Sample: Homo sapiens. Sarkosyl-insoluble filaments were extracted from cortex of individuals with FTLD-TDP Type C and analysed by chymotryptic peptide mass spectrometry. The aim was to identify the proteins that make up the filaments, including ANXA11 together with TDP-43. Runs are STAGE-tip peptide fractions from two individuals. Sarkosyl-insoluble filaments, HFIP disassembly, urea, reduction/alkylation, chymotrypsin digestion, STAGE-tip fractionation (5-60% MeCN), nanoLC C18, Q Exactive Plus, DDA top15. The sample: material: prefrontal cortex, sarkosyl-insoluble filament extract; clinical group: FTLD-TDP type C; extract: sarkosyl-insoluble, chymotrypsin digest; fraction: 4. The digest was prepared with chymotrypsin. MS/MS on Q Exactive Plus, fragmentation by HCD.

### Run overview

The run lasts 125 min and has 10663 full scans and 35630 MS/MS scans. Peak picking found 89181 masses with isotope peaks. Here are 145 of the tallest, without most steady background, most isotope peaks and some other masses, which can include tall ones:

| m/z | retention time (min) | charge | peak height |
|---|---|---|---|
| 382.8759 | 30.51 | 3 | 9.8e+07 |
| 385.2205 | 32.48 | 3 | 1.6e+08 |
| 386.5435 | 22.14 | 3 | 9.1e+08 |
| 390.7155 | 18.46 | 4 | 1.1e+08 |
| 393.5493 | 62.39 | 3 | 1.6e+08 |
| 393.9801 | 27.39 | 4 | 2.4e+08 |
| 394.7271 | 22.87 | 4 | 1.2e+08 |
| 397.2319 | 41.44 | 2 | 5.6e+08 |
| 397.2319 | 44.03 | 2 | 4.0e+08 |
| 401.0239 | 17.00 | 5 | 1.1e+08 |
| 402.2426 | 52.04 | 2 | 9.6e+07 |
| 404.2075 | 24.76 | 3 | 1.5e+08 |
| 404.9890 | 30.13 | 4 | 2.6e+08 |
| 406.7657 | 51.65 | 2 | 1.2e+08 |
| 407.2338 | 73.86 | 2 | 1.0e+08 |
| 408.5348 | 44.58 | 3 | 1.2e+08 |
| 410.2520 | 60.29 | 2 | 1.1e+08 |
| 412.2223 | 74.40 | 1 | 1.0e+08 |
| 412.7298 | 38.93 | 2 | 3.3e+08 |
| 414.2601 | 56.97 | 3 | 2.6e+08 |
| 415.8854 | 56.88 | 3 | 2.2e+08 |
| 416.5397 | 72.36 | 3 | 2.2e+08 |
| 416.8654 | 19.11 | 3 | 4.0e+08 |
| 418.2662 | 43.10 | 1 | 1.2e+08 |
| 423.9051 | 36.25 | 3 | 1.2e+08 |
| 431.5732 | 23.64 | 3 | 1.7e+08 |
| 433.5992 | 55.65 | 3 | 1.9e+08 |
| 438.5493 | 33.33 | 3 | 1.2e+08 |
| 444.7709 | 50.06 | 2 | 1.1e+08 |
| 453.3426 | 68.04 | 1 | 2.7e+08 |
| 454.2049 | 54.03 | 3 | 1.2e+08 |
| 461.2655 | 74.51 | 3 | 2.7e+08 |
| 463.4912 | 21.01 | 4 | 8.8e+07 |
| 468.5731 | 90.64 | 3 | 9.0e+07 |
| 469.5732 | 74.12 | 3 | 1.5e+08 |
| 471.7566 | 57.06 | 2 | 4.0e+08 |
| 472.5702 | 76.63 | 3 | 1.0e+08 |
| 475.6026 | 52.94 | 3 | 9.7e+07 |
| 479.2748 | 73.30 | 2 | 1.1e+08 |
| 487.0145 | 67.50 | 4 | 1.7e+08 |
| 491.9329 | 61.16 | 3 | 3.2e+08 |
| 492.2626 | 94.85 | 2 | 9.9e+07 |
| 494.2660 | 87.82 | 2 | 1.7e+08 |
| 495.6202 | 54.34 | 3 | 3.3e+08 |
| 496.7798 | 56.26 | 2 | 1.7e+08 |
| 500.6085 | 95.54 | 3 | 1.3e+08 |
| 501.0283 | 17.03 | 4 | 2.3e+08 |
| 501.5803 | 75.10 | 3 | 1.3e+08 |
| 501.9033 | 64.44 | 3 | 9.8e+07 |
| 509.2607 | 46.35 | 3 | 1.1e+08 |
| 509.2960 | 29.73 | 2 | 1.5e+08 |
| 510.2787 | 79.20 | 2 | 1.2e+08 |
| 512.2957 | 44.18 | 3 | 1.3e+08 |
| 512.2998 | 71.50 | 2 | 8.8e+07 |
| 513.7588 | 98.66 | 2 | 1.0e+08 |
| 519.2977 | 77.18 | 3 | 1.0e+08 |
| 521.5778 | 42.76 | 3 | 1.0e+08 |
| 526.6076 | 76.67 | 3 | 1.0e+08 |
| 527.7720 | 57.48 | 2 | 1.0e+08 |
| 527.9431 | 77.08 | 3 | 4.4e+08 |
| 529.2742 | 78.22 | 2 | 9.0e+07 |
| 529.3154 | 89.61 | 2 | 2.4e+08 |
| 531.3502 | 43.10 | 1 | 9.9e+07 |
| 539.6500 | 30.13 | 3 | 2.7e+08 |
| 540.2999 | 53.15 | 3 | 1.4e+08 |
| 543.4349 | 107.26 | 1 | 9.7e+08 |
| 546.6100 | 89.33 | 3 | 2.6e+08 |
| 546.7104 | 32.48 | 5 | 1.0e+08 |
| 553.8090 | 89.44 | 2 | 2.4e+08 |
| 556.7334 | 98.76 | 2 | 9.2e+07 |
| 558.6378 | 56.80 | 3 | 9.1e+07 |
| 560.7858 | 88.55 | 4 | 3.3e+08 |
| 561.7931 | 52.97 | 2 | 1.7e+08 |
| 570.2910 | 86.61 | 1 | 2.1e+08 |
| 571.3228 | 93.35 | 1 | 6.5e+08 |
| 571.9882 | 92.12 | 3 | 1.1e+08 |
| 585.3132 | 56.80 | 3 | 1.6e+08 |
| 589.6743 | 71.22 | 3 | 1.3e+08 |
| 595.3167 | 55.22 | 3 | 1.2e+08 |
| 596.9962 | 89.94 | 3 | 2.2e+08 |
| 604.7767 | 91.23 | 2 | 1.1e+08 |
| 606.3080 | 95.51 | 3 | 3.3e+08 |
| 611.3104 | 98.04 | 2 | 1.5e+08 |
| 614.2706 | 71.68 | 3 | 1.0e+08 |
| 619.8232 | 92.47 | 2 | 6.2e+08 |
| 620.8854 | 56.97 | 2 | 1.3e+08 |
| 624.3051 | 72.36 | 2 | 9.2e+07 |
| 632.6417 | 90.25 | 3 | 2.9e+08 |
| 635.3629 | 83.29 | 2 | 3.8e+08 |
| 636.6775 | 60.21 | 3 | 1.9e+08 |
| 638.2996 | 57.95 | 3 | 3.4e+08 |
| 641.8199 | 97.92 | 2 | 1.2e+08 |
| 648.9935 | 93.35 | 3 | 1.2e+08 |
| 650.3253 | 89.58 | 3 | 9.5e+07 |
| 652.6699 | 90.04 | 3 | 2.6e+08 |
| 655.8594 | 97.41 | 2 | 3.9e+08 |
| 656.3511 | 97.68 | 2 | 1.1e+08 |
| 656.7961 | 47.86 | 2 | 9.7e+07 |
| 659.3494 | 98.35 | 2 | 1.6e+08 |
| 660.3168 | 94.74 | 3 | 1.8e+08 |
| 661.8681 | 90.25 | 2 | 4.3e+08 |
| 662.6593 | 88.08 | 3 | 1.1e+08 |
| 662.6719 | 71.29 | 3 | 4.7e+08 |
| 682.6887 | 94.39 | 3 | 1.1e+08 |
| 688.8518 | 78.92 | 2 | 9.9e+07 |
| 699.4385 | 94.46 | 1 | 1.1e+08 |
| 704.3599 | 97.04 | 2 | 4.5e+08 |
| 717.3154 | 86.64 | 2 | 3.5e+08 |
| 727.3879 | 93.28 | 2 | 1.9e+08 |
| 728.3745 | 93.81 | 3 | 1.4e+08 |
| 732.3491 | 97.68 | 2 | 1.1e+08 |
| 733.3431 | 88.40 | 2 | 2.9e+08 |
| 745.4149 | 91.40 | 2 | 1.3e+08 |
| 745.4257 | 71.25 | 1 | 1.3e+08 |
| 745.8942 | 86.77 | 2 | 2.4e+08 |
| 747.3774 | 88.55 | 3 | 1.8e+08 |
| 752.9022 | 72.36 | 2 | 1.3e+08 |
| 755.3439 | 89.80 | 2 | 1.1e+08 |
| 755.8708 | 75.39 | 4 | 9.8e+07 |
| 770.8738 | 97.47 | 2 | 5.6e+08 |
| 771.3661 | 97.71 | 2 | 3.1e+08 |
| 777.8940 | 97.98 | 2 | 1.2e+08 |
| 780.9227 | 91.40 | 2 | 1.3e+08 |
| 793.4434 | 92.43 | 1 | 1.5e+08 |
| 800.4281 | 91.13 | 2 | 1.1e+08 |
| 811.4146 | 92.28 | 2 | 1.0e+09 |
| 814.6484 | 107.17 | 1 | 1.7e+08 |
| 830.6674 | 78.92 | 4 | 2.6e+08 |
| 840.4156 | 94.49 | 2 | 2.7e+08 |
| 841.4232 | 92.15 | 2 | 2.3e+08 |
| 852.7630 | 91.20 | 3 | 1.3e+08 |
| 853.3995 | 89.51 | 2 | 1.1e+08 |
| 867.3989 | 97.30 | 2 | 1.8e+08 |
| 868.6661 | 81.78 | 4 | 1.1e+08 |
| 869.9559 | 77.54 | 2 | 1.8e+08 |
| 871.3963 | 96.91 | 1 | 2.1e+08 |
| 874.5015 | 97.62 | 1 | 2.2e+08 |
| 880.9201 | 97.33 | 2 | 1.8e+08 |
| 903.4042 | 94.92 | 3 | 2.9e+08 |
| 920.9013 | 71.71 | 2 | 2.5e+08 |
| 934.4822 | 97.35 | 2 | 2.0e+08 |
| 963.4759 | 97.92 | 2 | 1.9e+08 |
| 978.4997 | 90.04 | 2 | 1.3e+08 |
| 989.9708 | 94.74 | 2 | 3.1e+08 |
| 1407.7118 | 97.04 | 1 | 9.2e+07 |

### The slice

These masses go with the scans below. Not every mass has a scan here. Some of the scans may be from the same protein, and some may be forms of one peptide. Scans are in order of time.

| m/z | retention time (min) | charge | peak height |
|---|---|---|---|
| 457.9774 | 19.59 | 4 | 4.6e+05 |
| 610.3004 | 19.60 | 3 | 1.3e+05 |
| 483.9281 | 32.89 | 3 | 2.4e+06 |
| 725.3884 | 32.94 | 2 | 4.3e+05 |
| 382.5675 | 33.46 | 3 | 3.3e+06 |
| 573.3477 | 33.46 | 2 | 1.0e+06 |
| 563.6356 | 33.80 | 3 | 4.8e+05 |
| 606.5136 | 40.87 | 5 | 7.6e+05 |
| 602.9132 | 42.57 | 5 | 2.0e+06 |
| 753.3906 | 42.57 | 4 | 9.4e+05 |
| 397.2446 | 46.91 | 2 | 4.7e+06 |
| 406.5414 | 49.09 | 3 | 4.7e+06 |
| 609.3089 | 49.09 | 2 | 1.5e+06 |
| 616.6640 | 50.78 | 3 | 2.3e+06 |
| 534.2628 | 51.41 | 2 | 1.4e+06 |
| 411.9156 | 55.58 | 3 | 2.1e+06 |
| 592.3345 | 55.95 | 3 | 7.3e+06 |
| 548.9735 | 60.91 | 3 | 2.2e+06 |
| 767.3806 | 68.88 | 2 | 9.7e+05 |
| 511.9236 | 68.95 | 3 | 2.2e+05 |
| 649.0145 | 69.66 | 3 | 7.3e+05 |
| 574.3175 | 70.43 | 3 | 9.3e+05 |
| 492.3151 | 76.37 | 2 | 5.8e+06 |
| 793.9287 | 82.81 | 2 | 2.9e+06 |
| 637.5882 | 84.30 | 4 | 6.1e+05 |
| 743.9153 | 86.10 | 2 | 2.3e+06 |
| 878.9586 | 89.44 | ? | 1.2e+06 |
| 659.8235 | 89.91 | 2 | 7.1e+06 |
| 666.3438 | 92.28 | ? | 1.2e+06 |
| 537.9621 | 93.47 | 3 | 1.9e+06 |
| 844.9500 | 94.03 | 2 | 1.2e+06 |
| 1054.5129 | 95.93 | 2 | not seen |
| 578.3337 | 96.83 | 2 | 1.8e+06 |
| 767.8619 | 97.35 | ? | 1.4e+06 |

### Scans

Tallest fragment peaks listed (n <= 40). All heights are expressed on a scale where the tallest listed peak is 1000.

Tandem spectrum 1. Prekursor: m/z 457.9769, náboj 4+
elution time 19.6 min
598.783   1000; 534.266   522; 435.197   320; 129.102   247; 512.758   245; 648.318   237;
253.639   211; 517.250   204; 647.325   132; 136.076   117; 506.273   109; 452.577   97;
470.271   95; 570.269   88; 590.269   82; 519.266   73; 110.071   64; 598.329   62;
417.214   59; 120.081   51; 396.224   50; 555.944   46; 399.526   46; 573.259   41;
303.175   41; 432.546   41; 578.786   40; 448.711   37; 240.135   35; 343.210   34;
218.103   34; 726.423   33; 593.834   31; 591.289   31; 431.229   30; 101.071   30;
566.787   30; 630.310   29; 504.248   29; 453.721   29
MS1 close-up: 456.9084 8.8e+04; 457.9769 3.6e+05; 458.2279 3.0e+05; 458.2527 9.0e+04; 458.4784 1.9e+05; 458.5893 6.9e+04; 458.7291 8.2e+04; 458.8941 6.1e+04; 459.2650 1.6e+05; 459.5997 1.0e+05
Peaks accounted for: 448.711 (y7²⁺) | 512.758 (y8²⁺) | 570.269 (y9²⁺) | 598.783 (y10²⁺) | 399.526 (y10³⁺) | 648.318 (y11²⁺) | 432.546 (y11³⁺) | 555.944 (y14³⁺) | 417.214 (y14⁴⁺) | 435.197 (b3) | 218.103 (b3²⁺) | 534.266 (b4) | 504.248 (y8-NH3²⁺) | 590.269 (y10-NH3²⁺) | 506.273 (a4) | 453.721 (p-NH3⁴⁺) | 136.076 (imm. Y)
Interpretation: YRDVVGDKNRARGC(+57.02)Y 0.99
From: Superkiller complex protein 3 (SKIC3, Q6PGP7)
Further peaks fit a co-eluting peptide: ARLEQKQSRAW (3+, m/z 458.25): 470.271 (b4) | 519.266 (y4) | 598.329 (b5) | 647.325 (y5) | 726.423 (b6)

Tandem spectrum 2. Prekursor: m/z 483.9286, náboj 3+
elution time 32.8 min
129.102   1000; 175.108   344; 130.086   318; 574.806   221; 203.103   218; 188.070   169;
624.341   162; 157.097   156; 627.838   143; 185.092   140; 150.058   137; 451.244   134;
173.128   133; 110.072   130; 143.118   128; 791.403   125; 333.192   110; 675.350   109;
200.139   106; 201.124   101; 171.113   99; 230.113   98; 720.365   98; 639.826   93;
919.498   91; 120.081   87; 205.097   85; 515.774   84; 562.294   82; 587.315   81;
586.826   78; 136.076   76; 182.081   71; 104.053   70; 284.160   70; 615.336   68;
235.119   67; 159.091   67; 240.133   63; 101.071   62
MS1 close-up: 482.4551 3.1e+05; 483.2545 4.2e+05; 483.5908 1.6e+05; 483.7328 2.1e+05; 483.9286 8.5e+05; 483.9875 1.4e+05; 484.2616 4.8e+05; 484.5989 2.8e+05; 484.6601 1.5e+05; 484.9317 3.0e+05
Peaks accounted for: 205.097 (y1) | 333.192 (y2) | 562.294 (y5) | 720.365 (y7) | 791.403 (y8) | 919.498 (y9) | 574.806 (y11²⁺) | 624.341 (y12²⁺) | 203.103 (b2) | 451.244 (y9-H2O²⁺) | 515.774 (y10-NH3²⁺) | 185.092 (b2-H2O) | 284.160 (b3-H2O) | 175.108 (a2) | 230.113 (internal ASA) | 101.071 (imm. Q) | 159.091 (imm. W)
Interpretation: TTVTQKASAGTAKW 0.99
From: Superkiller complex protein 3 (SKIC3, Q6PGP7)

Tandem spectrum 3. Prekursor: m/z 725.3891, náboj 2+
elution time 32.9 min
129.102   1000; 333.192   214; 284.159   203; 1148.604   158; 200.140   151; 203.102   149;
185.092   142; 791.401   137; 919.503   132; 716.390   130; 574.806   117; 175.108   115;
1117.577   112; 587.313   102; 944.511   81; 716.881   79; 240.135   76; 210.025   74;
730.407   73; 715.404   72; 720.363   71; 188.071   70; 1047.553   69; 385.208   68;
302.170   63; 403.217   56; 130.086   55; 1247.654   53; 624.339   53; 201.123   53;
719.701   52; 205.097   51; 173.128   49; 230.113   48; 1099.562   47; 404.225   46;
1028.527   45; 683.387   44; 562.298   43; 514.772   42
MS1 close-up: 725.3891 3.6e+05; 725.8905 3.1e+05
Same neutral mass as scan 2, at another charge and at about the same time. Recurring here: that scan's y1, y2, y5, y7, y8, y9, y11²⁺ and y12²⁺.
Peaks accounted for: 205.097 (y1) | 333.192 (y2) | 404.225 (y3) | 562.298 (y5) | 720.363 (y7) | 791.401 (y8) | 919.503 (y9) | 1047.553 (y10) | 1148.604 (y11) | 574.806 (y11²⁺) | 1247.654 (y12) | 624.339 (y12²⁺) | 203.102 (b2) | 302.170 (b3) | 403.217 (b4) | 730.407 (b7) | 1117.577 (b12) | 185.092 (b2-H2O) | 284.159 (b3-H2O) | 385.208 (b4-H2O) | 1028.527 (b11-H2O) | 514.772 (b11-H2O²⁺) | 1099.562 (b12-H2O) | 175.108 (a2) | 716.390 (p-H2O²⁺) | 716.881 (p-NH3²⁺) | 173.128 (internal TV-CO) | 200.140 (internal KA) | 201.123 (internal TV) | 230.113 (internal TQ)
Interpretation: TTVTQKASAGTAKW 0.99
From: Superkiller complex protein 3 (SKIC3, Q6PGP7)

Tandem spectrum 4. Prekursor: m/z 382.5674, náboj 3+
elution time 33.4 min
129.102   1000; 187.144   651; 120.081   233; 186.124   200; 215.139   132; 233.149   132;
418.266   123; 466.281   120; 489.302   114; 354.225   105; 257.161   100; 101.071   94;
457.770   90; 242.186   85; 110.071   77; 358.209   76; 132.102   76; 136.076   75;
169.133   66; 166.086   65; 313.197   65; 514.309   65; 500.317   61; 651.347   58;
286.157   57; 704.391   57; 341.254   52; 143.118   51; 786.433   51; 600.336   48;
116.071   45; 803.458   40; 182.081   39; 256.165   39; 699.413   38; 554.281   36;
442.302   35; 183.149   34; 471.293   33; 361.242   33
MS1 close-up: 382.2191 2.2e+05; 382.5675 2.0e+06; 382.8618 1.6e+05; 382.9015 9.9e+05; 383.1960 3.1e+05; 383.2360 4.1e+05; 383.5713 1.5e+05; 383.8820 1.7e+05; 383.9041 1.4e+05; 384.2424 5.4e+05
Peaks accounted for: 132.102 (y1) | 233.149 (y2) | 361.242 (y3) | 418.266 (y4) | 489.302 (y5) | 704.391 (y7) | 803.458 (y8) | 466.281 (y9²⁺) | 215.139 (b2) | 442.302 (b4) | 471.293 (y5-H2O) | 600.336 (y6-NH3) | 786.433 (y8-NH3) | 457.770 (y9-NH3²⁺) | 514.309 (y10-NH3²⁺) | 256.165 (b5-H2O²⁺) | 187.144 (a2) | 186.124 (internal GK) | 242.186 (internal LK) | 257.161 (internal AGK) | 341.254 (internal LKV) | 358.209 (internal AGKT) | 101.071 (imm. Q)
Interpretation: TLKVSQAGKTL 0.99
From: Cathepsin D (CTSD, P07339)

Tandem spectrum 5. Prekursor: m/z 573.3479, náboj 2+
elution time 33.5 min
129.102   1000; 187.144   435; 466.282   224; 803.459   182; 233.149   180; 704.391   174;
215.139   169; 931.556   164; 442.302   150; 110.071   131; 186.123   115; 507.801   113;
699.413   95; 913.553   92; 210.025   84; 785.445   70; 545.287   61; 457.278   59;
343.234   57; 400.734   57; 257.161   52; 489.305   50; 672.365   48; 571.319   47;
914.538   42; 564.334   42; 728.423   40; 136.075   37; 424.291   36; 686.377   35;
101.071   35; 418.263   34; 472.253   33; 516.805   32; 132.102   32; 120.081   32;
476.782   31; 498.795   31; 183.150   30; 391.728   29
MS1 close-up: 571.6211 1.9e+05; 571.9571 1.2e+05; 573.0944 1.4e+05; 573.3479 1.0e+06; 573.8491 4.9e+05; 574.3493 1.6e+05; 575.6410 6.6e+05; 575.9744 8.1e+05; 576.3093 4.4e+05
Same neutral mass as scan 4, in a different charge state and at about the same time. Shared peaks include that scan's b4, y1, y2, y4, y5, y7, y8 and y9²⁺.
Peaks accounted for: 132.102 (y1) | 233.149 (y2) | 418.263 (y4) | 489.305 (y5) | 704.391 (y7) | 803.459 (y8) | 931.556 (y9) | 466.282 (y9²⁺) | 215.139 (b2) | 343.234 (b3) | 442.302 (b4) | 728.423 (b7) | 785.445 (b8) | 913.553 (b9) | 457.278 (b9²⁺) | 507.801 (b10²⁺) | 686.377 (y7-H2O) | 914.538 (y9-NH3) | 424.291 (b4-H2O) | 498.795 (b10-H2O²⁺) | 187.144 (a2) | 564.334 (p-H2O²⁺) | 186.123 (internal GK) | 257.161 (internal AGK) | 101.071 (imm. Q)
Interpretation: TLKVSQAGKTL 0.99
From: Cathepsin D (CTSD, P07339)

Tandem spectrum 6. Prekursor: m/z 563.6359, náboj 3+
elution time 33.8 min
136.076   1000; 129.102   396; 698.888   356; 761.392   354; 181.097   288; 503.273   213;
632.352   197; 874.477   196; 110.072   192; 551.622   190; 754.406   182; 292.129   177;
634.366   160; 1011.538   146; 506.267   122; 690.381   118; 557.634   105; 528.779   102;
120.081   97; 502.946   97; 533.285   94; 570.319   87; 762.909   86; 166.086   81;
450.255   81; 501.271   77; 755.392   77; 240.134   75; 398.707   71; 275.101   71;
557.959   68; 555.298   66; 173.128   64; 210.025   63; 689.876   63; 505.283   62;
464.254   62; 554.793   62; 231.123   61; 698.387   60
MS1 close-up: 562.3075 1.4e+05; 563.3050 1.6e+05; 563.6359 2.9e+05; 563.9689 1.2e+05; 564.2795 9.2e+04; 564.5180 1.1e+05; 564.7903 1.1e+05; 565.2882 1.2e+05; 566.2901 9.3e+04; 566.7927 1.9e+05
Peaks accounted for: 533.285 (y4) | 632.352 (y5) | 761.392 (y6) | 874.477 (y7) | 1011.538 (y8) | 506.267 (y8²⁺) | 570.319 (y9²⁺) | 634.366 (y10²⁺) | 698.888 (y11²⁺) | 762.909 (y12²⁺) | 292.129 (b2) | 464.254 (b7²⁺) | 528.779 (b8²⁺) | 689.876 (y11-H2O²⁺) | 690.381 (y11-NH3²⁺) | 754.406 (y12-NH3²⁺) | 275.101 (b2-NH3) | 398.707 (b6-H2O²⁺) | 110.072 (imm. H) | 136.076 (imm. Y)
Interpretation: YQEKKHLEVARTW isolated at M+1 0.99
From: Superkiller complex protein 3 (SKIC3, Q6PGP7)

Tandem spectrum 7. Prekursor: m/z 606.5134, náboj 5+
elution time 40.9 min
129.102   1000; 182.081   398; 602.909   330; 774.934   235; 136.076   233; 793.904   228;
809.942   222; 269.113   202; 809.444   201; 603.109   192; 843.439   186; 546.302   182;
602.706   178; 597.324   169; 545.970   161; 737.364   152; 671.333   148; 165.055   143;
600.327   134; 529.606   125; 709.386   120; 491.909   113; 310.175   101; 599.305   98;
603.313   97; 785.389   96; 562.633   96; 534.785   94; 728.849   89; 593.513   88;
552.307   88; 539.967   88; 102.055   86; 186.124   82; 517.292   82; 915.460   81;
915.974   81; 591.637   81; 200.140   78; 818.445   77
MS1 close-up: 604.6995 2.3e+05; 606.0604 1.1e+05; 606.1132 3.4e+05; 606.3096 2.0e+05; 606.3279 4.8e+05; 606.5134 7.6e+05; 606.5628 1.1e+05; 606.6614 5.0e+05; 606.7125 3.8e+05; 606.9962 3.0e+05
Peaks accounted for: 182.081 (y1) | 310.175 (y2) | 534.785 (y11²⁺) | 599.305 (y12²⁺) | 671.333 (y14²⁺) | 737.364 (b12²⁺) | 491.909 (b12³⁺) | 793.904 (b13²⁺) | 529.606 (b13³⁺) | 843.439 (b14²⁺) | 562.633 (b14³⁺) | 591.637 (b15³⁺) | 915.460 (b16²⁺) | 728.849 (b12-NH3²⁺) | 785.389 (b13-NH3²⁺) | 602.706 (p-NH3⁵⁺) | 102.055 (imm. E) | 136.076 (imm. Y) | 602.909 (p-NH3⁵⁺ isotope) | 603.109 (p-NH3⁵⁺ 2nd isotope) | 603.313 (p-NH3⁵⁺ 3rd isotope)
Interpretation: KQM(+15.99)ARDERNQSIIVSGESGAGKTVSAKY isolated at M+2 0.90
From: Unconventional myosin-Va (MYO5A, Q9Y4I1)

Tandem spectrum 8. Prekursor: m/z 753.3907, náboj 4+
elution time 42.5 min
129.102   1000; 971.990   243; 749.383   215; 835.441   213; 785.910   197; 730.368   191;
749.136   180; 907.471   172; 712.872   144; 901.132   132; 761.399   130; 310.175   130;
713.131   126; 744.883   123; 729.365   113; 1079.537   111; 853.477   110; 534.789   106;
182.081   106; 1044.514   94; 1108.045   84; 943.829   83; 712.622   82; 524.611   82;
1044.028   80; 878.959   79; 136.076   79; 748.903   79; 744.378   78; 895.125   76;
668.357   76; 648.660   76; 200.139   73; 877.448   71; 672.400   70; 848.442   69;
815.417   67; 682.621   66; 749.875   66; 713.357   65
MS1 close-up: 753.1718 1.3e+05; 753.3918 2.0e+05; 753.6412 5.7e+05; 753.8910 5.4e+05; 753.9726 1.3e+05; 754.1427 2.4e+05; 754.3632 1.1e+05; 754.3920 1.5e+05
Peaks accounted for: 182.081 (y1) | 310.175 (y2) | 668.357 (y6) | 853.477 (y8) | 534.789 (y11²⁺) | 730.368 (b6) | 729.365 (b12²⁺) | 785.910 (b13²⁺) | 835.441 (b14²⁺) | 878.959 (b15²⁺) | 907.471 (b16²⁺) | 971.990 (b17²⁺) | 1044.028 (b19²⁺) | 1079.537 (b20²⁺) | 1108.045 (b21²⁺) | 815.417 (b23³⁺) | 848.442 (b24³⁺) | 877.448 (b25³⁺) | 901.132 (b26³⁺) | 943.829 (b27³⁺) | 749.136 (p-NH3⁴⁺) | 200.139 (internal AK) | 136.076 (imm. Y) | 749.383 (p-NH3⁴⁺ isotope)
Interpretation: KQMARDERNQSIIVSGESGAGKTVSAKY 0.99
From: Unconventional myosin-Va (MYO5A, Q9Y4I1)

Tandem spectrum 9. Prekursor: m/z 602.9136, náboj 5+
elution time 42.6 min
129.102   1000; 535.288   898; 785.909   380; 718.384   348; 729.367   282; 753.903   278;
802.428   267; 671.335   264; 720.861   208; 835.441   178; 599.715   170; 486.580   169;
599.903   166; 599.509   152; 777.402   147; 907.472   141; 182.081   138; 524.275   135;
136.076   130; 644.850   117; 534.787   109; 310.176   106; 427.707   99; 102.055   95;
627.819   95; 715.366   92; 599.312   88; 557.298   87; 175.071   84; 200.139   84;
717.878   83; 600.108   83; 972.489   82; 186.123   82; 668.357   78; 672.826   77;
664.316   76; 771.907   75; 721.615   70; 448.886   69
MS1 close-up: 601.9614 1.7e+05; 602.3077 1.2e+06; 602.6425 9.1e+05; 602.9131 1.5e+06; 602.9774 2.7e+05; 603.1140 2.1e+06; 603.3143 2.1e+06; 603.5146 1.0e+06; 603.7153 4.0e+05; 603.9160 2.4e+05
The same neutral mass as scan 8, in a different charge state and at about the same time. Recurring here: scan 8's b12²⁺, b13²⁺, b14²⁺, b16²⁺, y1, y2, y6 and y11²⁺.
Peaks accounted for: 182.081 (y1) | 310.176 (y2) | 668.357 (y6) | 534.787 (y11²⁺) | 599.312 (y12²⁺) | 627.819 (y13²⁺) | 671.335 (y14²⁺) | 672.826 (b11²⁺) | 448.886 (b11³⁺) | 729.367 (b12²⁺) | 486.580 (b12³⁺) | 785.909 (b13²⁺) | 524.275 (b13³⁺) | 835.441 (b14²⁺) | 557.298 (b14³⁺) | 907.472 (b16²⁺) | 664.316 (b11-NH3²⁺) | 599.509 (p-NH3⁵⁺) | 186.123 (internal GK) | 200.139 (internal AK) | 102.055 (imm. E) | 136.076 (imm. Y) | 599.715 (p-NH3⁵⁺ isotope)
Interpretation: KQMARDERNQSIIVSGESGAGKTVSAKY 0.90
From: Unconventional myosin-Va (MYO5A, Q9Y4I1)

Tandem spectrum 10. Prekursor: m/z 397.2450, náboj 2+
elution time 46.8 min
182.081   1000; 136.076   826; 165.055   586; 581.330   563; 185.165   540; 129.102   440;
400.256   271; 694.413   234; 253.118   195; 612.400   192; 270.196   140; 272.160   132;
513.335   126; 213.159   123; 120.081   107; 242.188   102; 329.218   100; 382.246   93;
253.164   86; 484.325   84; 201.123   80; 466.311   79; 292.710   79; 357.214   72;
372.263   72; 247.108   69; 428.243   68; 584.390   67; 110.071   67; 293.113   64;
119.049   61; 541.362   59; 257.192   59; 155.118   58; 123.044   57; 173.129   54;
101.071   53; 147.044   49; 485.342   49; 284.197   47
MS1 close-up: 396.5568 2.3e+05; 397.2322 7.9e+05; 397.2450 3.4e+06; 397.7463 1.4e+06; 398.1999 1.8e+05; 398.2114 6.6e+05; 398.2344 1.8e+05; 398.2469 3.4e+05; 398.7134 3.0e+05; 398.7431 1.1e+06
Peaks accounted for: 182.081 (y1) | 253.118 (y2) | 581.330 (y5) | 694.413 (y6) | 213.159 (b2) | 185.165 (a2) | 173.129 (internal SL-CO) | 201.123 (internal SL) | 242.188 (internal LK) | 272.160 (internal SLA) | 329.218 (internal LKS) | 400.256 (internal KSLA) | 136.076 (imm. Y)
Interpretation: VLKSLAY 0.85; else something unlisted 0.15
From: Superkiller complex protein 3 (SKIC3, Q6PGP7)

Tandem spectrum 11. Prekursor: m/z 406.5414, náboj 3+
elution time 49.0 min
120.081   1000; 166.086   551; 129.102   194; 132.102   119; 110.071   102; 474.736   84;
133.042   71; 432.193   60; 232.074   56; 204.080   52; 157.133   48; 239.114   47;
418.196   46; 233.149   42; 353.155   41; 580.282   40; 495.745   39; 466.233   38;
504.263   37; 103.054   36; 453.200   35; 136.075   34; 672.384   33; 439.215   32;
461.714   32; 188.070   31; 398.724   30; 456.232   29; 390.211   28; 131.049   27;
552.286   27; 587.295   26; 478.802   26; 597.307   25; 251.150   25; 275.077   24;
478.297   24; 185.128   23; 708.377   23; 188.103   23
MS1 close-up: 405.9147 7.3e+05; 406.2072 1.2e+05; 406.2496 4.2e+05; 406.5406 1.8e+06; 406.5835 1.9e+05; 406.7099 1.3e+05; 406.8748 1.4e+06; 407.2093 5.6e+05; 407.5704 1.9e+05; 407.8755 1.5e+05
Peaks accounted for: 166.086 (y1) | 552.286 (y9²⁺) | 353.155 (b3) | 580.282 (b5) | 708.377 (b6) | 461.714 (b8-NH3²⁺) | 188.103 (a2) | 157.133 (internal AL-CO) | 185.128 (internal AL) | 204.080 (internal C(+57.02)A-CO) | 232.074 (internal C(+57.02)A) | 239.114 (internal TH) | 251.150 (internal HL) | 110.071 (imm. H) | 120.081 (imm. F) | 133.042 (imm. C(cam))
Interpretation: NTHLNKC(+57.02)ALF 0.99
From: Unconventional myosin-Va (MYO5A, Q9Y4I1)

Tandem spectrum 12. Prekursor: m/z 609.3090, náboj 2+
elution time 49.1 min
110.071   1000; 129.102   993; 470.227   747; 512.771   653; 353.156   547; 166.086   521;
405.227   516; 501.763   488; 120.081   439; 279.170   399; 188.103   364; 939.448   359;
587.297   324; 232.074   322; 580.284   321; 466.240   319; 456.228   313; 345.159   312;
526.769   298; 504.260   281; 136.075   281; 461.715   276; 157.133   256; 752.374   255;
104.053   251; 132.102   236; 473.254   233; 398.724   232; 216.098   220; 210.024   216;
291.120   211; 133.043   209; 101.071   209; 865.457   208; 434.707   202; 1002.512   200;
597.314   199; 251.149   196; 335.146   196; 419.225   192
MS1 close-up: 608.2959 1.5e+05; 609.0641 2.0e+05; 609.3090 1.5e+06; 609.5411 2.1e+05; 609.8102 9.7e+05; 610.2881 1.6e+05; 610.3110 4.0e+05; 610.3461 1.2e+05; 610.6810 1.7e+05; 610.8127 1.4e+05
The same neutral mass as scan 11, at another charge and at about the same time. Recurring here: scan 11's b3, b5 and y1.
Peaks accounted for: 166.086 (y1) | 279.170 (y2) | 752.374 (y6) | 865.457 (y7) | 1002.512 (y8) | 501.763 (y8²⁺) | 216.098 (b2) | 353.156 (b3) | 466.240 (b4) | 580.284 (b5) | 434.707 (b7²⁺) | 939.448 (b8) | 470.227 (b8²⁺) | 526.769 (b9²⁺) | 335.146 (b3-H2O) | 461.715 (b8-NH3²⁺) | 188.103 (a2) | 232.074 (internal C(+57.02)A) | 251.149 (internal HL) | 345.159 (internal C(+57.02)AL) | 473.254 (internal KC(+57.02)AL) | 110.071 (imm. H) | 120.081 (imm. F) | 133.043 (imm. C(cam))
Interpretation: NTHLNKC(+57.02)ALF 0.99
From: Unconventional myosin-Va (MYO5A, Q9Y4I1)

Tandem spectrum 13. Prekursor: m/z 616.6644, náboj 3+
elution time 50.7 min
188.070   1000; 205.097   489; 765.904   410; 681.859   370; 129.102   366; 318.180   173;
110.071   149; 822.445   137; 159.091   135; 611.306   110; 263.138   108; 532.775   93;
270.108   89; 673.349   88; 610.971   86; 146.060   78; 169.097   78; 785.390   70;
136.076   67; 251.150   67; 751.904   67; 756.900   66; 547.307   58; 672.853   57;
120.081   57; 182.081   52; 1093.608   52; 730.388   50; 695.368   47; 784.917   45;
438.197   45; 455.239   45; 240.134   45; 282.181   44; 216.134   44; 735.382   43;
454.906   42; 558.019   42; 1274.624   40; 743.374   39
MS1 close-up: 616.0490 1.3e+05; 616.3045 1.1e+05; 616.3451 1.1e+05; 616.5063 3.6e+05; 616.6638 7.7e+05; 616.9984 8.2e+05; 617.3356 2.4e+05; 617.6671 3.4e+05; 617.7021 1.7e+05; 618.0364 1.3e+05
Peaks accounted for: 205.097 (y1) | 318.180 (y2) | 1093.608 (b10) | 547.307 (b10²⁺) | 681.859 (b13²⁺) | 730.388 (b14²⁺) | 765.904 (b15²⁺) | 822.445 (b16²⁺) | 240.134 (b2-NH3) | 120.081 (b2-H2O²⁺) | 672.853 (b13-H2O²⁺) | 673.349 (b13-NH3²⁺) | 756.900 (b15-H2O²⁺) | 169.097 (internal PA) | 216.134 (internal SK) | 270.108 (internal PGD) | 282.181 (internal PAL) | 438.197 (internal PGDPA) | 110.071 (imm. H) | 159.091 (imm. W)
Interpretation: KQISKAVHSNPGDPALW 0.90
From: Superkiller complex protein 3 (SKIC3, Q6PGP7)

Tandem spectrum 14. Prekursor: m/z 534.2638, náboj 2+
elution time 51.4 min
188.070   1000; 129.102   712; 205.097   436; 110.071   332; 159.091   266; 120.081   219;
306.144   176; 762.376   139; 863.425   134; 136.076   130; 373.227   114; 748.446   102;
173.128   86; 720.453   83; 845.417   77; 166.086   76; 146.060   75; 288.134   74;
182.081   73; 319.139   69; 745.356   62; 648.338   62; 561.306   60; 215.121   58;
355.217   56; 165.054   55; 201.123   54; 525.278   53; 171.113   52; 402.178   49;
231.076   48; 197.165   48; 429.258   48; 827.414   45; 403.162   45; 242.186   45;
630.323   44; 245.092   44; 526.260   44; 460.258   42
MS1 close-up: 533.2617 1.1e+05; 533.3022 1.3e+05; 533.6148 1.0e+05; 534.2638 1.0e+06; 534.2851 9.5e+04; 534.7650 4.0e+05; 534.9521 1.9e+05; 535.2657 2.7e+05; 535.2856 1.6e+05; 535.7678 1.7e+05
Peaks accounted for: 205.097 (y1) | 306.144 (y2) | 242.186 (b2) | 373.227 (b3) | 460.258 (b4) | 561.306 (b5) | 648.338 (b6) | 762.376 (b7) | 863.425 (b8) | 288.134 (y2-H2O) | 402.178 (y3-H2O) | 403.162 (y3-NH3) | 355.217 (b3-H2O) | 630.323 (b6-H2O) | 745.356 (b7-NH3) | 845.417 (b8-H2O) | 159.091 (imm. W)
Interpretation: KLMSTSNTW 0.99
From: Superkiller complex protein 3 (SKIC3, Q6PGP7)

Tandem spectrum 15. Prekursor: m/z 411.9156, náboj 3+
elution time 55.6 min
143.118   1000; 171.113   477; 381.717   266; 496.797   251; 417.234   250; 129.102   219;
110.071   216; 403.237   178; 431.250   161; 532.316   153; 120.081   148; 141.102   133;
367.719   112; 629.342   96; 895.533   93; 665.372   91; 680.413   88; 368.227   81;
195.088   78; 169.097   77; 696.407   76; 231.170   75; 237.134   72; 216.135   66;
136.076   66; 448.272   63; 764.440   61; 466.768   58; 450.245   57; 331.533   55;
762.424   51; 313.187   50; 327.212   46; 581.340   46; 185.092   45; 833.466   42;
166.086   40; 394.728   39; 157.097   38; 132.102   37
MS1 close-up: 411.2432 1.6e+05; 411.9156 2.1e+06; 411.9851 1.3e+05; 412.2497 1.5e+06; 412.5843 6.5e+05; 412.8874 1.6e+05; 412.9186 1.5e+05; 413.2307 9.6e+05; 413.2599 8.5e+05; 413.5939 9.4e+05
Peaks accounted for: 132.102 (y1) | 231.170 (y2) | 368.227 (y3) | 581.340 (y5) | 680.413 (y6) | 895.533 (y8) | 448.272 (y8²⁺) | 496.797 (y9²⁺) | 331.533 (y9³⁺) | 532.316 (y10²⁺) | 171.113 (b2) | 143.118 (a2) | 141.102 (internal AP-CO) | 157.097 (internal PS-CO) | 169.097 (internal AP) | 185.092 (internal PS) | 216.135 (internal SK) | 237.134 (internal VH) | 313.187 (internal PSK) | 450.245 (internal VNVH) | 110.071 (imm. H)
Interpretation: AVAPSKVNVHVL 0.99
From: Superkiller complex protein 3 (SKIC3, Q6PGP7)

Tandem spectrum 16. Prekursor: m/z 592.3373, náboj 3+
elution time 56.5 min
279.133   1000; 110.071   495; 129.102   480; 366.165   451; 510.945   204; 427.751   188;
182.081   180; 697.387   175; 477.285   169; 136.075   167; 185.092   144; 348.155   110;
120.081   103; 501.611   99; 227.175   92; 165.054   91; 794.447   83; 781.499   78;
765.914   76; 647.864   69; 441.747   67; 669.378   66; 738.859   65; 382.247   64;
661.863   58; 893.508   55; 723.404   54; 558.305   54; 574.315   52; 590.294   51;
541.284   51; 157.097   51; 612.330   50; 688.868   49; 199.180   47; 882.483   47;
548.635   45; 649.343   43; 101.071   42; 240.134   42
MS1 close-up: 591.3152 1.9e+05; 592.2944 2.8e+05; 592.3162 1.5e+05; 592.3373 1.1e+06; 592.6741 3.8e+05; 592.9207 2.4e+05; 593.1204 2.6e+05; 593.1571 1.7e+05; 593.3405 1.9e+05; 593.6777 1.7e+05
Peaks accounted for: 382.247 (y3) | 723.404 (y7) | 794.447 (y8) | 893.508 (y9) | 541.284 (b5) | 669.378 (b6) | 882.483 (b9) | 441.747 (b9²⁺) | 612.330 (b13²⁺) | 661.863 (b14²⁺) | 697.387 (b15²⁺) | 765.914 (b16²⁺) | 227.175 (y2-H2O) | 688.868 (b15-NH3²⁺) | 101.071 (imm. Q) | 110.071 (imm. H)
Interpretation: AQRNAKGGVVAGNVAHIL 0.99
From: Superkiller complex protein 3 (SKIC3, Q6PGP7)

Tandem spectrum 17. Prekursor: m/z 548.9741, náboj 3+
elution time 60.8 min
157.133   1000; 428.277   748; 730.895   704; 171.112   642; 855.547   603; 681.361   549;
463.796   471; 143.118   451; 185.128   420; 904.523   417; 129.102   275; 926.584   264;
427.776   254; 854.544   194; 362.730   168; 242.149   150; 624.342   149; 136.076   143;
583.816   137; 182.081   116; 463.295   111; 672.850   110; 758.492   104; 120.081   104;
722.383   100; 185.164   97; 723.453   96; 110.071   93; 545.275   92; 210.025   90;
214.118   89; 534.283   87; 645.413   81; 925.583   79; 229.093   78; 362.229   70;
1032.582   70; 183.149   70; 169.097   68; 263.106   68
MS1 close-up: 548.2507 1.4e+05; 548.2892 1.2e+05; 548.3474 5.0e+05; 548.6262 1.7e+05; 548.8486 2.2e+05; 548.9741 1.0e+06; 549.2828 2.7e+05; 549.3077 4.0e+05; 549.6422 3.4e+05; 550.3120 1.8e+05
Peaks accounted for: 182.081 (y1) | 904.523 (y7) | 1032.582 (y8) | 624.342 (y10²⁺) | 681.361 (y11²⁺) | 730.895 (y12²⁺) | 185.128 (b2) | 672.850 (y11-NH3²⁺) | 722.383 (y12-NH3²⁺) | 157.133 (a2) | 723.453 (internal PKRIDL) | 136.076 (imm. Y)
Interpretation: ALVNNTQPKRIDLY 0.90
From: Superkiller complex protein 3 (SKIC3, Q6PGP7)

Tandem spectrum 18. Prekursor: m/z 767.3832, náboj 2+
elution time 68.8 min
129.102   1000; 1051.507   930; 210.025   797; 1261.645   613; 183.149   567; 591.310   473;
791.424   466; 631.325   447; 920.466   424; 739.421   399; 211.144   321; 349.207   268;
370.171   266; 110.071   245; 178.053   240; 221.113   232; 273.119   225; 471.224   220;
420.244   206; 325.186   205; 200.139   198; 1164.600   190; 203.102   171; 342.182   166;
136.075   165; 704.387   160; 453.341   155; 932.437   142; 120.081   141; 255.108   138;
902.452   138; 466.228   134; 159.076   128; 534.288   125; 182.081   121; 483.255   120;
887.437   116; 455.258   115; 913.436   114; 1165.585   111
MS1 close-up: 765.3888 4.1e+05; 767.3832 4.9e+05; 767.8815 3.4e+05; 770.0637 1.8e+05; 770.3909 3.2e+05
Peaks accounted for: 221.113 (y2) | 349.207 (y3) | 420.244 (y4) | 534.288 (y5) | 591.310 (y6) | 704.387 (y7) | 791.424 (y8) | 920.466 (y9) | 1051.507 (y10) | 1164.600 (y11) | 1261.645 (y12) | 631.325 (y12²⁺) | 159.076 (b2) | 273.119 (b3) | 370.171 (b4) | 483.255 (b5) | 203.102 (y2-H2O) | 902.452 (y9-H2O) | 255.108 (b3-H2O) | 466.228 (b5-NH3) | 455.258 (a5) | 183.149 (internal PI-CO) | 200.139 (internal AK) | 211.144 (internal PI) | 325.186 (internal NPI) | 342.182 (internal PIM) | 471.224 (internal PIME)
Interpretation: ASNPIMESIGNAKTT 0.99
From: Unconventional myosin-Va (MYO5A, Q9Y4I1)

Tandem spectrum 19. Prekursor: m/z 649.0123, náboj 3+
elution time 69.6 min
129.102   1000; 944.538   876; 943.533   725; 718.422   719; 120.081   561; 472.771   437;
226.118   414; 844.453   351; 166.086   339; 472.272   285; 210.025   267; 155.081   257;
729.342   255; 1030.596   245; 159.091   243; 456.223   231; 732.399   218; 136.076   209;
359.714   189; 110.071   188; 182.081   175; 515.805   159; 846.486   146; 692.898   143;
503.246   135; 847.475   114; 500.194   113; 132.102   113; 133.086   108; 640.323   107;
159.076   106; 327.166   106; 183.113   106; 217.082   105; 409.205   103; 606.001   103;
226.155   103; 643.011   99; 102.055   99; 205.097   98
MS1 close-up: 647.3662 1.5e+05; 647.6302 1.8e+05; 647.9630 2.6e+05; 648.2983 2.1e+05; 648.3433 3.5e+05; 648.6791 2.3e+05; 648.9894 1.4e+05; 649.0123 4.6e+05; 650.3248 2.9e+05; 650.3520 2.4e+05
Peaks accounted for: 132.102 (y1) | 718.422 (y6) | 359.714 (y6²⁺) | 846.486 (y8) | 943.533 (y9) | 472.272 (y9²⁺) | 217.082 (b2) | 503.246 (b5) | 729.342 (b7) | 327.166 (b3-H2O) | 456.223 (b9-H2O²⁺) | 226.118 (internal APG) | 102.055 (imm. E) | 136.076 (imm. Y) | 472.771 (y9²⁺ isotope) | 944.538 (y9 isotope)
Interpretation: SEKSAPEVTAPGAPAYRVL isolated at M+2 0.90
From: Unconventional myosin-Va (MYO5A, Q9Y4I1)

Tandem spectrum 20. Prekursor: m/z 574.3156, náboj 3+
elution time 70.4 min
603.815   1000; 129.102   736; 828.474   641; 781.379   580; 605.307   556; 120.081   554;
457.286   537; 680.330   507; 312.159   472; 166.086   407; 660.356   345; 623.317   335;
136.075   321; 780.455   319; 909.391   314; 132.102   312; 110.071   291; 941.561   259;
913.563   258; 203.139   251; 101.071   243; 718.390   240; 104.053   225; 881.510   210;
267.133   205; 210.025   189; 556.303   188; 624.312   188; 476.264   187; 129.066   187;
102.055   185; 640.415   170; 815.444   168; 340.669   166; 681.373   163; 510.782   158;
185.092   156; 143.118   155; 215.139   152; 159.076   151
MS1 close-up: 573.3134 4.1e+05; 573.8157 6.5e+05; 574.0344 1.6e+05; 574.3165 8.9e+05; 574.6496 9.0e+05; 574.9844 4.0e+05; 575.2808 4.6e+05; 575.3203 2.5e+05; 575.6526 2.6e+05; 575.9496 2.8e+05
Peaks accounted for: 132.102 (y1) | 203.139 (y2) | 510.782 (b10²⁺) | 603.815 (b12²⁺) | 660.356 (b13²⁺) | 101.071 (imm. Q) | 110.071 (imm. H)
Interpretation: LKAGQHSQAVADLQAAL 0.90
From: Superkiller complex protein 3 (SKIC3, Q6PGP7)

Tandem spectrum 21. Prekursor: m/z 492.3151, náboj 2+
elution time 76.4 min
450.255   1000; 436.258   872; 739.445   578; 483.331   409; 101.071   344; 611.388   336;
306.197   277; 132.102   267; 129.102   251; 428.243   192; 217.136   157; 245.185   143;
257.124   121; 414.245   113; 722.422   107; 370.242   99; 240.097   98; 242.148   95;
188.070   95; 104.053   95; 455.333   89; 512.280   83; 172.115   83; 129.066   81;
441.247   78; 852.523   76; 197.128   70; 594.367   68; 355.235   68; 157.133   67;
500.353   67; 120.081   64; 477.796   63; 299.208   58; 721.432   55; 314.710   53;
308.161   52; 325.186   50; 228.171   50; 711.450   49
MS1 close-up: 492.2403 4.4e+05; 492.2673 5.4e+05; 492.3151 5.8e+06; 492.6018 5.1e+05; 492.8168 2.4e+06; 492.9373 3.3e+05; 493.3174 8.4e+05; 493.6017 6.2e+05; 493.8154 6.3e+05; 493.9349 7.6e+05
Peaks accounted for: 132.102 (y1) | 245.185 (y2) | 228.171 (b2) | 299.208 (b3) | 370.242 (b4) | 483.331 (b5) | 611.388 (b6) | 306.197 (b6²⁺) | 739.445 (b7) | 852.523 (b8) | 355.235 (y3-H2O) | 594.367 (b6-NH3) | 721.432 (b7-H2O) | 722.422 (b7-NH3) | 455.333 (a5) | 711.450 (a7) | 242.148 (internal VAA) | 441.247 (internal AIQQ) | 101.071 (imm. Q)
Interpretation: KVAAIQQIL 0.99
From: Superkiller complex protein 3 (SKIC3, Q6PGP7)

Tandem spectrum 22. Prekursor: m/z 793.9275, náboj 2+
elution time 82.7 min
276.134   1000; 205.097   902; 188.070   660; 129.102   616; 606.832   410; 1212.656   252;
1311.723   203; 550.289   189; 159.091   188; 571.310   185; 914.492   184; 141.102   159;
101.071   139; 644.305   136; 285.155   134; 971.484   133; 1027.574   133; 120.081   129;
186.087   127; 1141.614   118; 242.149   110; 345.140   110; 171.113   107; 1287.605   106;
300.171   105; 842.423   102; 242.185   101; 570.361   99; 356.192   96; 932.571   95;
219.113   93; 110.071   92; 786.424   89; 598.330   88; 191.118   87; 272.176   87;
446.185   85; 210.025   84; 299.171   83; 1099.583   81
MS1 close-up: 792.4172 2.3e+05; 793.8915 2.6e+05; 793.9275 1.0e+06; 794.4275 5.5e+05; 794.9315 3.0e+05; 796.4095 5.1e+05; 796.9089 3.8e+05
Peaks accounted for: 205.097 (y1) | 276.134 (y2) | 242.185 (b2) | 570.361 (b5) | 914.492 (b8) | 1027.574 (b9) | 1141.614 (b10) | 571.310 (b10²⁺) | 1212.656 (b11) | 606.832 (b11²⁺) | 1311.723 (b12) | 171.113 (internal AV) | 186.087 (internal NA) | 242.149 (internal IQ) | 285.155 (internal NAV) | 299.171 (internal INA) | 345.140 (internal QSE) | 356.192 (internal QIN) | 101.071 (imm. Q) | 159.091 (imm. W)
Interpretation: IKSIQSEQINAVAW 0.99
From: Superkiller complex protein 3 (SKIC3, Q6PGP7)

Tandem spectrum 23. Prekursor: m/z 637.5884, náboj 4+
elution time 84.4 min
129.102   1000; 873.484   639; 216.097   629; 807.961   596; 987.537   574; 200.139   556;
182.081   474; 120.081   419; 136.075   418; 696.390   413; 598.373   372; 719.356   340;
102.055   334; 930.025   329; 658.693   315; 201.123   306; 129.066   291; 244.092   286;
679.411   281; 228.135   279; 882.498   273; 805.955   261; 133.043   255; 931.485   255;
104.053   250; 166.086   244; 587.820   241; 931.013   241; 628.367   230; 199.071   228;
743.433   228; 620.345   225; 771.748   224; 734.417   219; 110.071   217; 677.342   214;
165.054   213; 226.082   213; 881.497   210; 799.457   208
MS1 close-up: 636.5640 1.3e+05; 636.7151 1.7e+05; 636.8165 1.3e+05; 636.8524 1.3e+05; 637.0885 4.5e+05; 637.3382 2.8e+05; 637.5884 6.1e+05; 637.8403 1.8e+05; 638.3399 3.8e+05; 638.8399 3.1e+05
Peaks accounted for: 679.411 (y11²⁺) | 743.433 (y12²⁺) | 807.961 (y13²⁺) | 873.484 (y14²⁺) | 930.025 (y15²⁺) | 620.345 (y15³⁺) | 987.537 (y16²⁺) | 658.693 (y16³⁺) | 696.390 (y17³⁺) | 216.097 (b2) | 200.139 (y3-NH3²⁺) | 799.457 (y13-NH3²⁺) | 199.071 (b2-NH3) | 201.123 (internal TV) | 226.082 (internal NE-H2O) | 228.135 (internal NL) | 244.092 (internal NE) | 102.055 (imm. E) | 104.053 (imm. M)
Interpretation: TNENLDLMEQLEKQDKTVRKL isolated at M+2 0.90
From: Unconventional myosin-Va (MYO5A, Q9Y4I1)

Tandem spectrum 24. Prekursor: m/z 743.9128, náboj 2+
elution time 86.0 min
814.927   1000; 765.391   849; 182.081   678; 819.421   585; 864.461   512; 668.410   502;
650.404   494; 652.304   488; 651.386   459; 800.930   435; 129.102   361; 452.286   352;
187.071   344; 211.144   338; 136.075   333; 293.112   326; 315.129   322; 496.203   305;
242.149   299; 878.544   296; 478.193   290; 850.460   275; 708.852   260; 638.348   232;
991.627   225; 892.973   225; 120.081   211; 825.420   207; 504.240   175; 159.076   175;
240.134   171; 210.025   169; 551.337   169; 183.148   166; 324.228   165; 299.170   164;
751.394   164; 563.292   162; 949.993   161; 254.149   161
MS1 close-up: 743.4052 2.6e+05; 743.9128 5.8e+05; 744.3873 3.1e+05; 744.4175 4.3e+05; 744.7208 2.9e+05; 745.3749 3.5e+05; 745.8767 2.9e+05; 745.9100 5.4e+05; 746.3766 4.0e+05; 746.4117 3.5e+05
Peaks accounted for: 182.081 (y1) | 496.203 (y4) | 819.421 (y7) | 668.410 (b7) | 878.544 (b9) | 991.627 (b10) | 293.112 (y2-H2O) | 478.193 (y4-H2O) | 240.134 (b2-NH3) | 651.386 (b7-NH3) | 242.149 (internal AIG) | 299.170 (internal IQG) | 315.129 (internal QGE) | 324.228 (internal PLI) | 452.286 (internal PLIQ) | 638.348 (internal PLIQGE) | 136.075 (imm. Y)
Interpretation: QKAIGAVPLIQGEY 0.90
From: Cathepsin D (CTSD, P07339)

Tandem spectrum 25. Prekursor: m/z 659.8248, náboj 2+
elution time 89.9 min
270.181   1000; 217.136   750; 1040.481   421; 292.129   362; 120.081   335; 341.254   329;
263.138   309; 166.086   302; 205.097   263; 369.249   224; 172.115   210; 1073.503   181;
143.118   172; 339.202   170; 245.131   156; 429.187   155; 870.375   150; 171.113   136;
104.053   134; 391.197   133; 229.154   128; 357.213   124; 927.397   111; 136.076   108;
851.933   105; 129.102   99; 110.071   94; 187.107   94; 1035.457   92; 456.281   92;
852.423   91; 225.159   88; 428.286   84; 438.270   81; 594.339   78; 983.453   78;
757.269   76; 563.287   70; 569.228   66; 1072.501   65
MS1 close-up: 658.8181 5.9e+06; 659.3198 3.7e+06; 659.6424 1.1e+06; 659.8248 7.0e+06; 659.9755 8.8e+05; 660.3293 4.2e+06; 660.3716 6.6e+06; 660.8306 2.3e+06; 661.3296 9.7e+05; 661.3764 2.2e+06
Peaks accounted for: 166.086 (y1) | 1035.457 (y9) | 171.113 (b2) | 852.423 (b8) | 983.453 (b9) | 1040.481 (b10) | 143.118 (a2) | 104.053 (imm. M) | 110.071 (imm. H) | 120.081 (imm. F)
Interpretation: LGISESHQMGIF 0.95
From: Unconventional myosin-Va (MYO5A, Q9Y4I1)

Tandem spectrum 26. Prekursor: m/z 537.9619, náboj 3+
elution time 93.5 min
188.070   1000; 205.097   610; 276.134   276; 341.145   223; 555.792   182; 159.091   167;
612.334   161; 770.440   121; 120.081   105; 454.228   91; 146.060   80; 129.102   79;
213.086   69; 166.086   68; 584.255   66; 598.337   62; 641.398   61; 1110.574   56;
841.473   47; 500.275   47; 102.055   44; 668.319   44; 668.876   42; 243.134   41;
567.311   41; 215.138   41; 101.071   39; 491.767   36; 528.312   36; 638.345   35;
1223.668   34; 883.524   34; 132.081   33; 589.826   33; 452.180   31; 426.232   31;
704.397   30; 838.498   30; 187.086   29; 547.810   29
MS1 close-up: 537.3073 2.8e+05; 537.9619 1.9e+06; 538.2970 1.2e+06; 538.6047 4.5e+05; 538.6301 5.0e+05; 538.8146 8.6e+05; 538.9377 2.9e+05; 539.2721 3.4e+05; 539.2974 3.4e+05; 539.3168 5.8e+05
Peaks accounted for: 205.097 (y1) | 276.134 (y2) | 129.102 (b2²⁺) | 528.312 (b5) | 641.398 (b6) | 770.440 (b7) | 491.767 (b9²⁺) | 1110.574 (b10) | 555.792 (b10²⁺) | 1223.668 (b11) | 612.334 (b11²⁺) | 668.876 (b12²⁺) | 704.397 (b13²⁺) | 187.086 (y1-H2O) | 213.086 (internal PD) | 215.138 (internal EL-CO) | 243.134 (internal EL) | 341.145 (internal PDQ) | 454.228 (internal PDQL) | 567.311 (internal PDQLL) | 638.345 (internal PDQLLA) | 101.071 (imm. Q) | 102.055 (imm. E) | 159.091 (imm. W)
Interpretation: KKAAELEPDQLLAW 0.99
From: Superkiller complex protein 3 (SKIC3, Q6PGP7)

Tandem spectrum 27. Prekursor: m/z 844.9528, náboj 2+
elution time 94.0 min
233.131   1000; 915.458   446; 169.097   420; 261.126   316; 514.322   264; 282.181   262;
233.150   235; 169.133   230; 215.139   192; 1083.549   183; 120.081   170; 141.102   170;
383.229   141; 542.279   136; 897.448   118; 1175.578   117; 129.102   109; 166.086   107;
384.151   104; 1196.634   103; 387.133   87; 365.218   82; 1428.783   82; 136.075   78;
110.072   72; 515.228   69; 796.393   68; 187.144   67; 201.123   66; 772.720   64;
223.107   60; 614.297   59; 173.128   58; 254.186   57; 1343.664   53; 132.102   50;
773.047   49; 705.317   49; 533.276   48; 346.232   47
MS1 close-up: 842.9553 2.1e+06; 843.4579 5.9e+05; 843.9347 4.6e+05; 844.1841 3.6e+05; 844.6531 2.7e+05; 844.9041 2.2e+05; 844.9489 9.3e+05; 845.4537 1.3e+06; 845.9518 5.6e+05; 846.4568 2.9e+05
Peaks accounted for: 132.102 (y1) | 233.150 (y2) | 346.232 (y3) | 514.322 (y5) | 1428.783 (y13) | 261.126 (b2) | 1175.578 (b10) | 1343.664 (b12) | 215.139 (y2-H2O) | 897.448 (b8-CH4SO) | 233.131 (a2) | 282.181 (internal LPA) | 383.229 (internal TLPA) | 387.133 (internal PC(+57.02)E) | 515.228 (internal PC(+57.02)EK) | 614.297 (internal PC(+57.02)EKV)
Interpretation: M(+15.99)IPC(+57.02)EKVSTLPAITL 0.90
From: Cathepsin D (CTSD, P07339)

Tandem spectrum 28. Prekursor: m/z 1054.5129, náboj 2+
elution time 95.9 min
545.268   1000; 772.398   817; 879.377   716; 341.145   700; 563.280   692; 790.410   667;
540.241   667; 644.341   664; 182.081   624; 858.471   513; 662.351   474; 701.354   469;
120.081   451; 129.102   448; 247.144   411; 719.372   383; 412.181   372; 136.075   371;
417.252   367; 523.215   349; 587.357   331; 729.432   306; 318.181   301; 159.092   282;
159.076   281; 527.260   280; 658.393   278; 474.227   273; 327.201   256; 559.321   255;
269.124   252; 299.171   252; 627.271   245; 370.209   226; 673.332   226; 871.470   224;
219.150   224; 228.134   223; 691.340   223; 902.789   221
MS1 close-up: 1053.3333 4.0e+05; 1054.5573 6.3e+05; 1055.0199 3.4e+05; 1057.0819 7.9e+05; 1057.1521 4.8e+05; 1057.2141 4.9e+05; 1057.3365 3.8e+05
Peaks accounted for: 182.081 (y1) | 879.377 (y8) | 247.144 (b2) | 417.252 (b4) | 587.357 (b6) | 658.393 (b7) | 729.432 (b8) | 858.471 (b9) | 219.150 (a2) | 228.134 (internal GVA) | 299.171 (internal GVAA) | 318.181 (internal FIG) | 341.145 (internal PDQ) | 412.181 (internal PDQA) | 540.241 (internal PDQAQ) | 627.271 (internal PDQAQS) | 120.081 (imm. F) | 136.075 (imm. Y)
Interpretation: VFIGVAAAELEQ(+0.98)PDQAQSAY 0.75; else VFIGVAAAELEQPDQAQSAY isolated at M+1 0.10; else something unlisted 0.15
The extra dalton could be deamidation or an isotope peak.
From: Superkiller complex protein 3 (SKIC3, Q6PGP7)

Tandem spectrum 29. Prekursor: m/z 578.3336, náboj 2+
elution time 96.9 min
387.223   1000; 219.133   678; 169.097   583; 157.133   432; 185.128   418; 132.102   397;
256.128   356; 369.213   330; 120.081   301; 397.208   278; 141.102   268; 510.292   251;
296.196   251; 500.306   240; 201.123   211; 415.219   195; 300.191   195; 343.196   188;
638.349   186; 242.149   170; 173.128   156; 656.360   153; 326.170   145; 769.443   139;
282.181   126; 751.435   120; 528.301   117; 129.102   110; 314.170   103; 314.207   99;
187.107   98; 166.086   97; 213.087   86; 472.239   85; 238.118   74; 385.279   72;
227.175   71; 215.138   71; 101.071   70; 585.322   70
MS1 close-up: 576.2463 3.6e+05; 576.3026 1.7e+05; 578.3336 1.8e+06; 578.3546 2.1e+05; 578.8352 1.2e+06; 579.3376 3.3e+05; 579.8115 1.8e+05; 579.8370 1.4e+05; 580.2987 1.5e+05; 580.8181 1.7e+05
Peaks accounted for: 132.102 (y1) | 219.133 (y2) | 387.223 (y4) | 500.306 (y5) | 185.128 (b2) | 314.170 (b3) | 415.219 (b4) | 528.301 (b5) | 656.360 (b6) | 769.443 (b7) | 201.123 (y2-H2O) | 369.213 (y4-H2O) | 397.208 (b4-H2O) | 510.292 (b5-H2O) | 638.349 (b6-H2O) | 751.435 (b7-H2O) | 157.133 (a2) | 141.102 (internal PA-CO) | 169.097 (internal PA) | 215.138 (internal TI) | 238.118 (internal PAS-H2O) | 242.149 (internal IQ) | 256.128 (internal PAS) | 282.181 (internal IPA) | 343.196 (internal TIQ) | 472.239 (internal ETIQ) | 101.071 (imm. Q)
Interpretation: ALETIQIPASL 0.99
From: Unconventional myosin-Va (MYO5A, Q9Y4I1)

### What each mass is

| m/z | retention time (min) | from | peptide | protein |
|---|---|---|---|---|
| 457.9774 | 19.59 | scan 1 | YRDVVGDKNRARGC(+57.02)Y | SKIC3 |
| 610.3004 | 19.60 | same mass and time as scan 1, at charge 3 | YRDVVGDKNRARGC(+57.02)Y | SKIC3 |
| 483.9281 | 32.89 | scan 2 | TTVTQKASAGTAKW | SKIC3 |
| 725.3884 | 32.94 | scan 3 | TTVTQKASAGTAKW | SKIC3 |
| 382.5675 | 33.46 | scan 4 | TLKVSQAGKTL | CTSD |
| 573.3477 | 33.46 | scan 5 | TLKVSQAGKTL | CTSD |
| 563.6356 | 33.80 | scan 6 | YQEKKHLEVARTW isolated at M+1 | SKIC3 |
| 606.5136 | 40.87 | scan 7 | KQM(+15.99)ARDERNQSIIVSGESGAGKTVSAKY isolated at M+2 | MYO5A |
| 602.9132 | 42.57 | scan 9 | KQMARDERNQSIIVSGESGAGKTVSAKY | MYO5A |
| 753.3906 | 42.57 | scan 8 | KQMARDERNQSIIVSGESGAGKTVSAKY | MYO5A |
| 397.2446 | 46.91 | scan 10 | VLKSLAY | SKIC3 |
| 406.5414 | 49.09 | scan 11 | NTHLNKC(+57.02)ALF | MYO5A |
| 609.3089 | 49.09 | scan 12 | NTHLNKC(+57.02)ALF | MYO5A |
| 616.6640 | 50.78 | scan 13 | KQISKAVHSNPGDPALW | SKIC3 |
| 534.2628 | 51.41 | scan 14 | KLMSTSNTW | SKIC3 |
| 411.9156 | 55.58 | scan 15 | AVAPSKVNVHVL | SKIC3 |
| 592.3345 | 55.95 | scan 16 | AQRNAKGGVVAGNVAHIL | SKIC3 |
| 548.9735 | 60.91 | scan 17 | ALVNNTQPKRIDLY | SKIC3 |
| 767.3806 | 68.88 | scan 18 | ASNPIMESIGNAKTT | MYO5A |
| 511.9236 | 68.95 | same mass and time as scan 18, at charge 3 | ASNPIMESIGNAKTT | MYO5A |
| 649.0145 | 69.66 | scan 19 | SEKSAPEVTAPGAPAYRVL isolated at M+2 | MYO5A |
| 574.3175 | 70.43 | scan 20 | LKAGQHSQAVADLQAAL | SKIC3 |
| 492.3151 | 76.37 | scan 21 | KVAAIQQIL | SKIC3 |
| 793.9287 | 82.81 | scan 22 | IKSIQSEQINAVAW | SKIC3 |
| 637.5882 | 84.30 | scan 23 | TNENLDLMEQLEKQDKTVRKL isolated at M+2 | MYO5A |
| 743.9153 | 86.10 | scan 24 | QKAIGAVPLIQGEY | CTSD |
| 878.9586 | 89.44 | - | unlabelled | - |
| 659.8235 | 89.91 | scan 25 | LGISESHQMGIF | MYO5A |
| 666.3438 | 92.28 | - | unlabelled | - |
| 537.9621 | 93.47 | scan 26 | KKAAELEPDQLLAW | SKIC3 |
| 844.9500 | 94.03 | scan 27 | M(+15.99)IPC(+57.02)EKVSTLPAITL | CTSD |
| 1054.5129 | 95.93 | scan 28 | VFIGVAAAELEQ(+0.98)PDQAQSAY (uncertain) | SKIC3 |
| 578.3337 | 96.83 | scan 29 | ALETIQIPASL | MYO5A |
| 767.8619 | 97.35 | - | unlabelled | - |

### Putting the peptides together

- Scans 1, 2, 3, 6, 10, 13, 14, 15, 16, 17, 20, 21, 22, 26 and 28: 14 peptides of Superkiller complex protein 3 (SKIC3, Q6PGP7). These scans cover residues 44-77, 127-139, 390-396, 503-517, 552-565, 575-591, 637-645, 729-740, 771-779, 851-864, 1180-1196, 1207-1224 and 1287-1300 of its 1564 residues.
- Scans 4, 5, 24 and 27: 3 peptides of Cathepsin D (CTSD, P07339). These scans cover residues 312-340 and 355-365 of its 412 residues.
- Scans 7, 8, 9, 11, 12, 18, 19, 23, 25 and 29: 7 peptides of Unconventional myosin-Va (MYO5A, Q9Y4I1). These scans cover residues 148-175, 198-212, 315-326, 529-538, 1230-1248, 1409-1429 and 1837-1847 of its 1855 residues.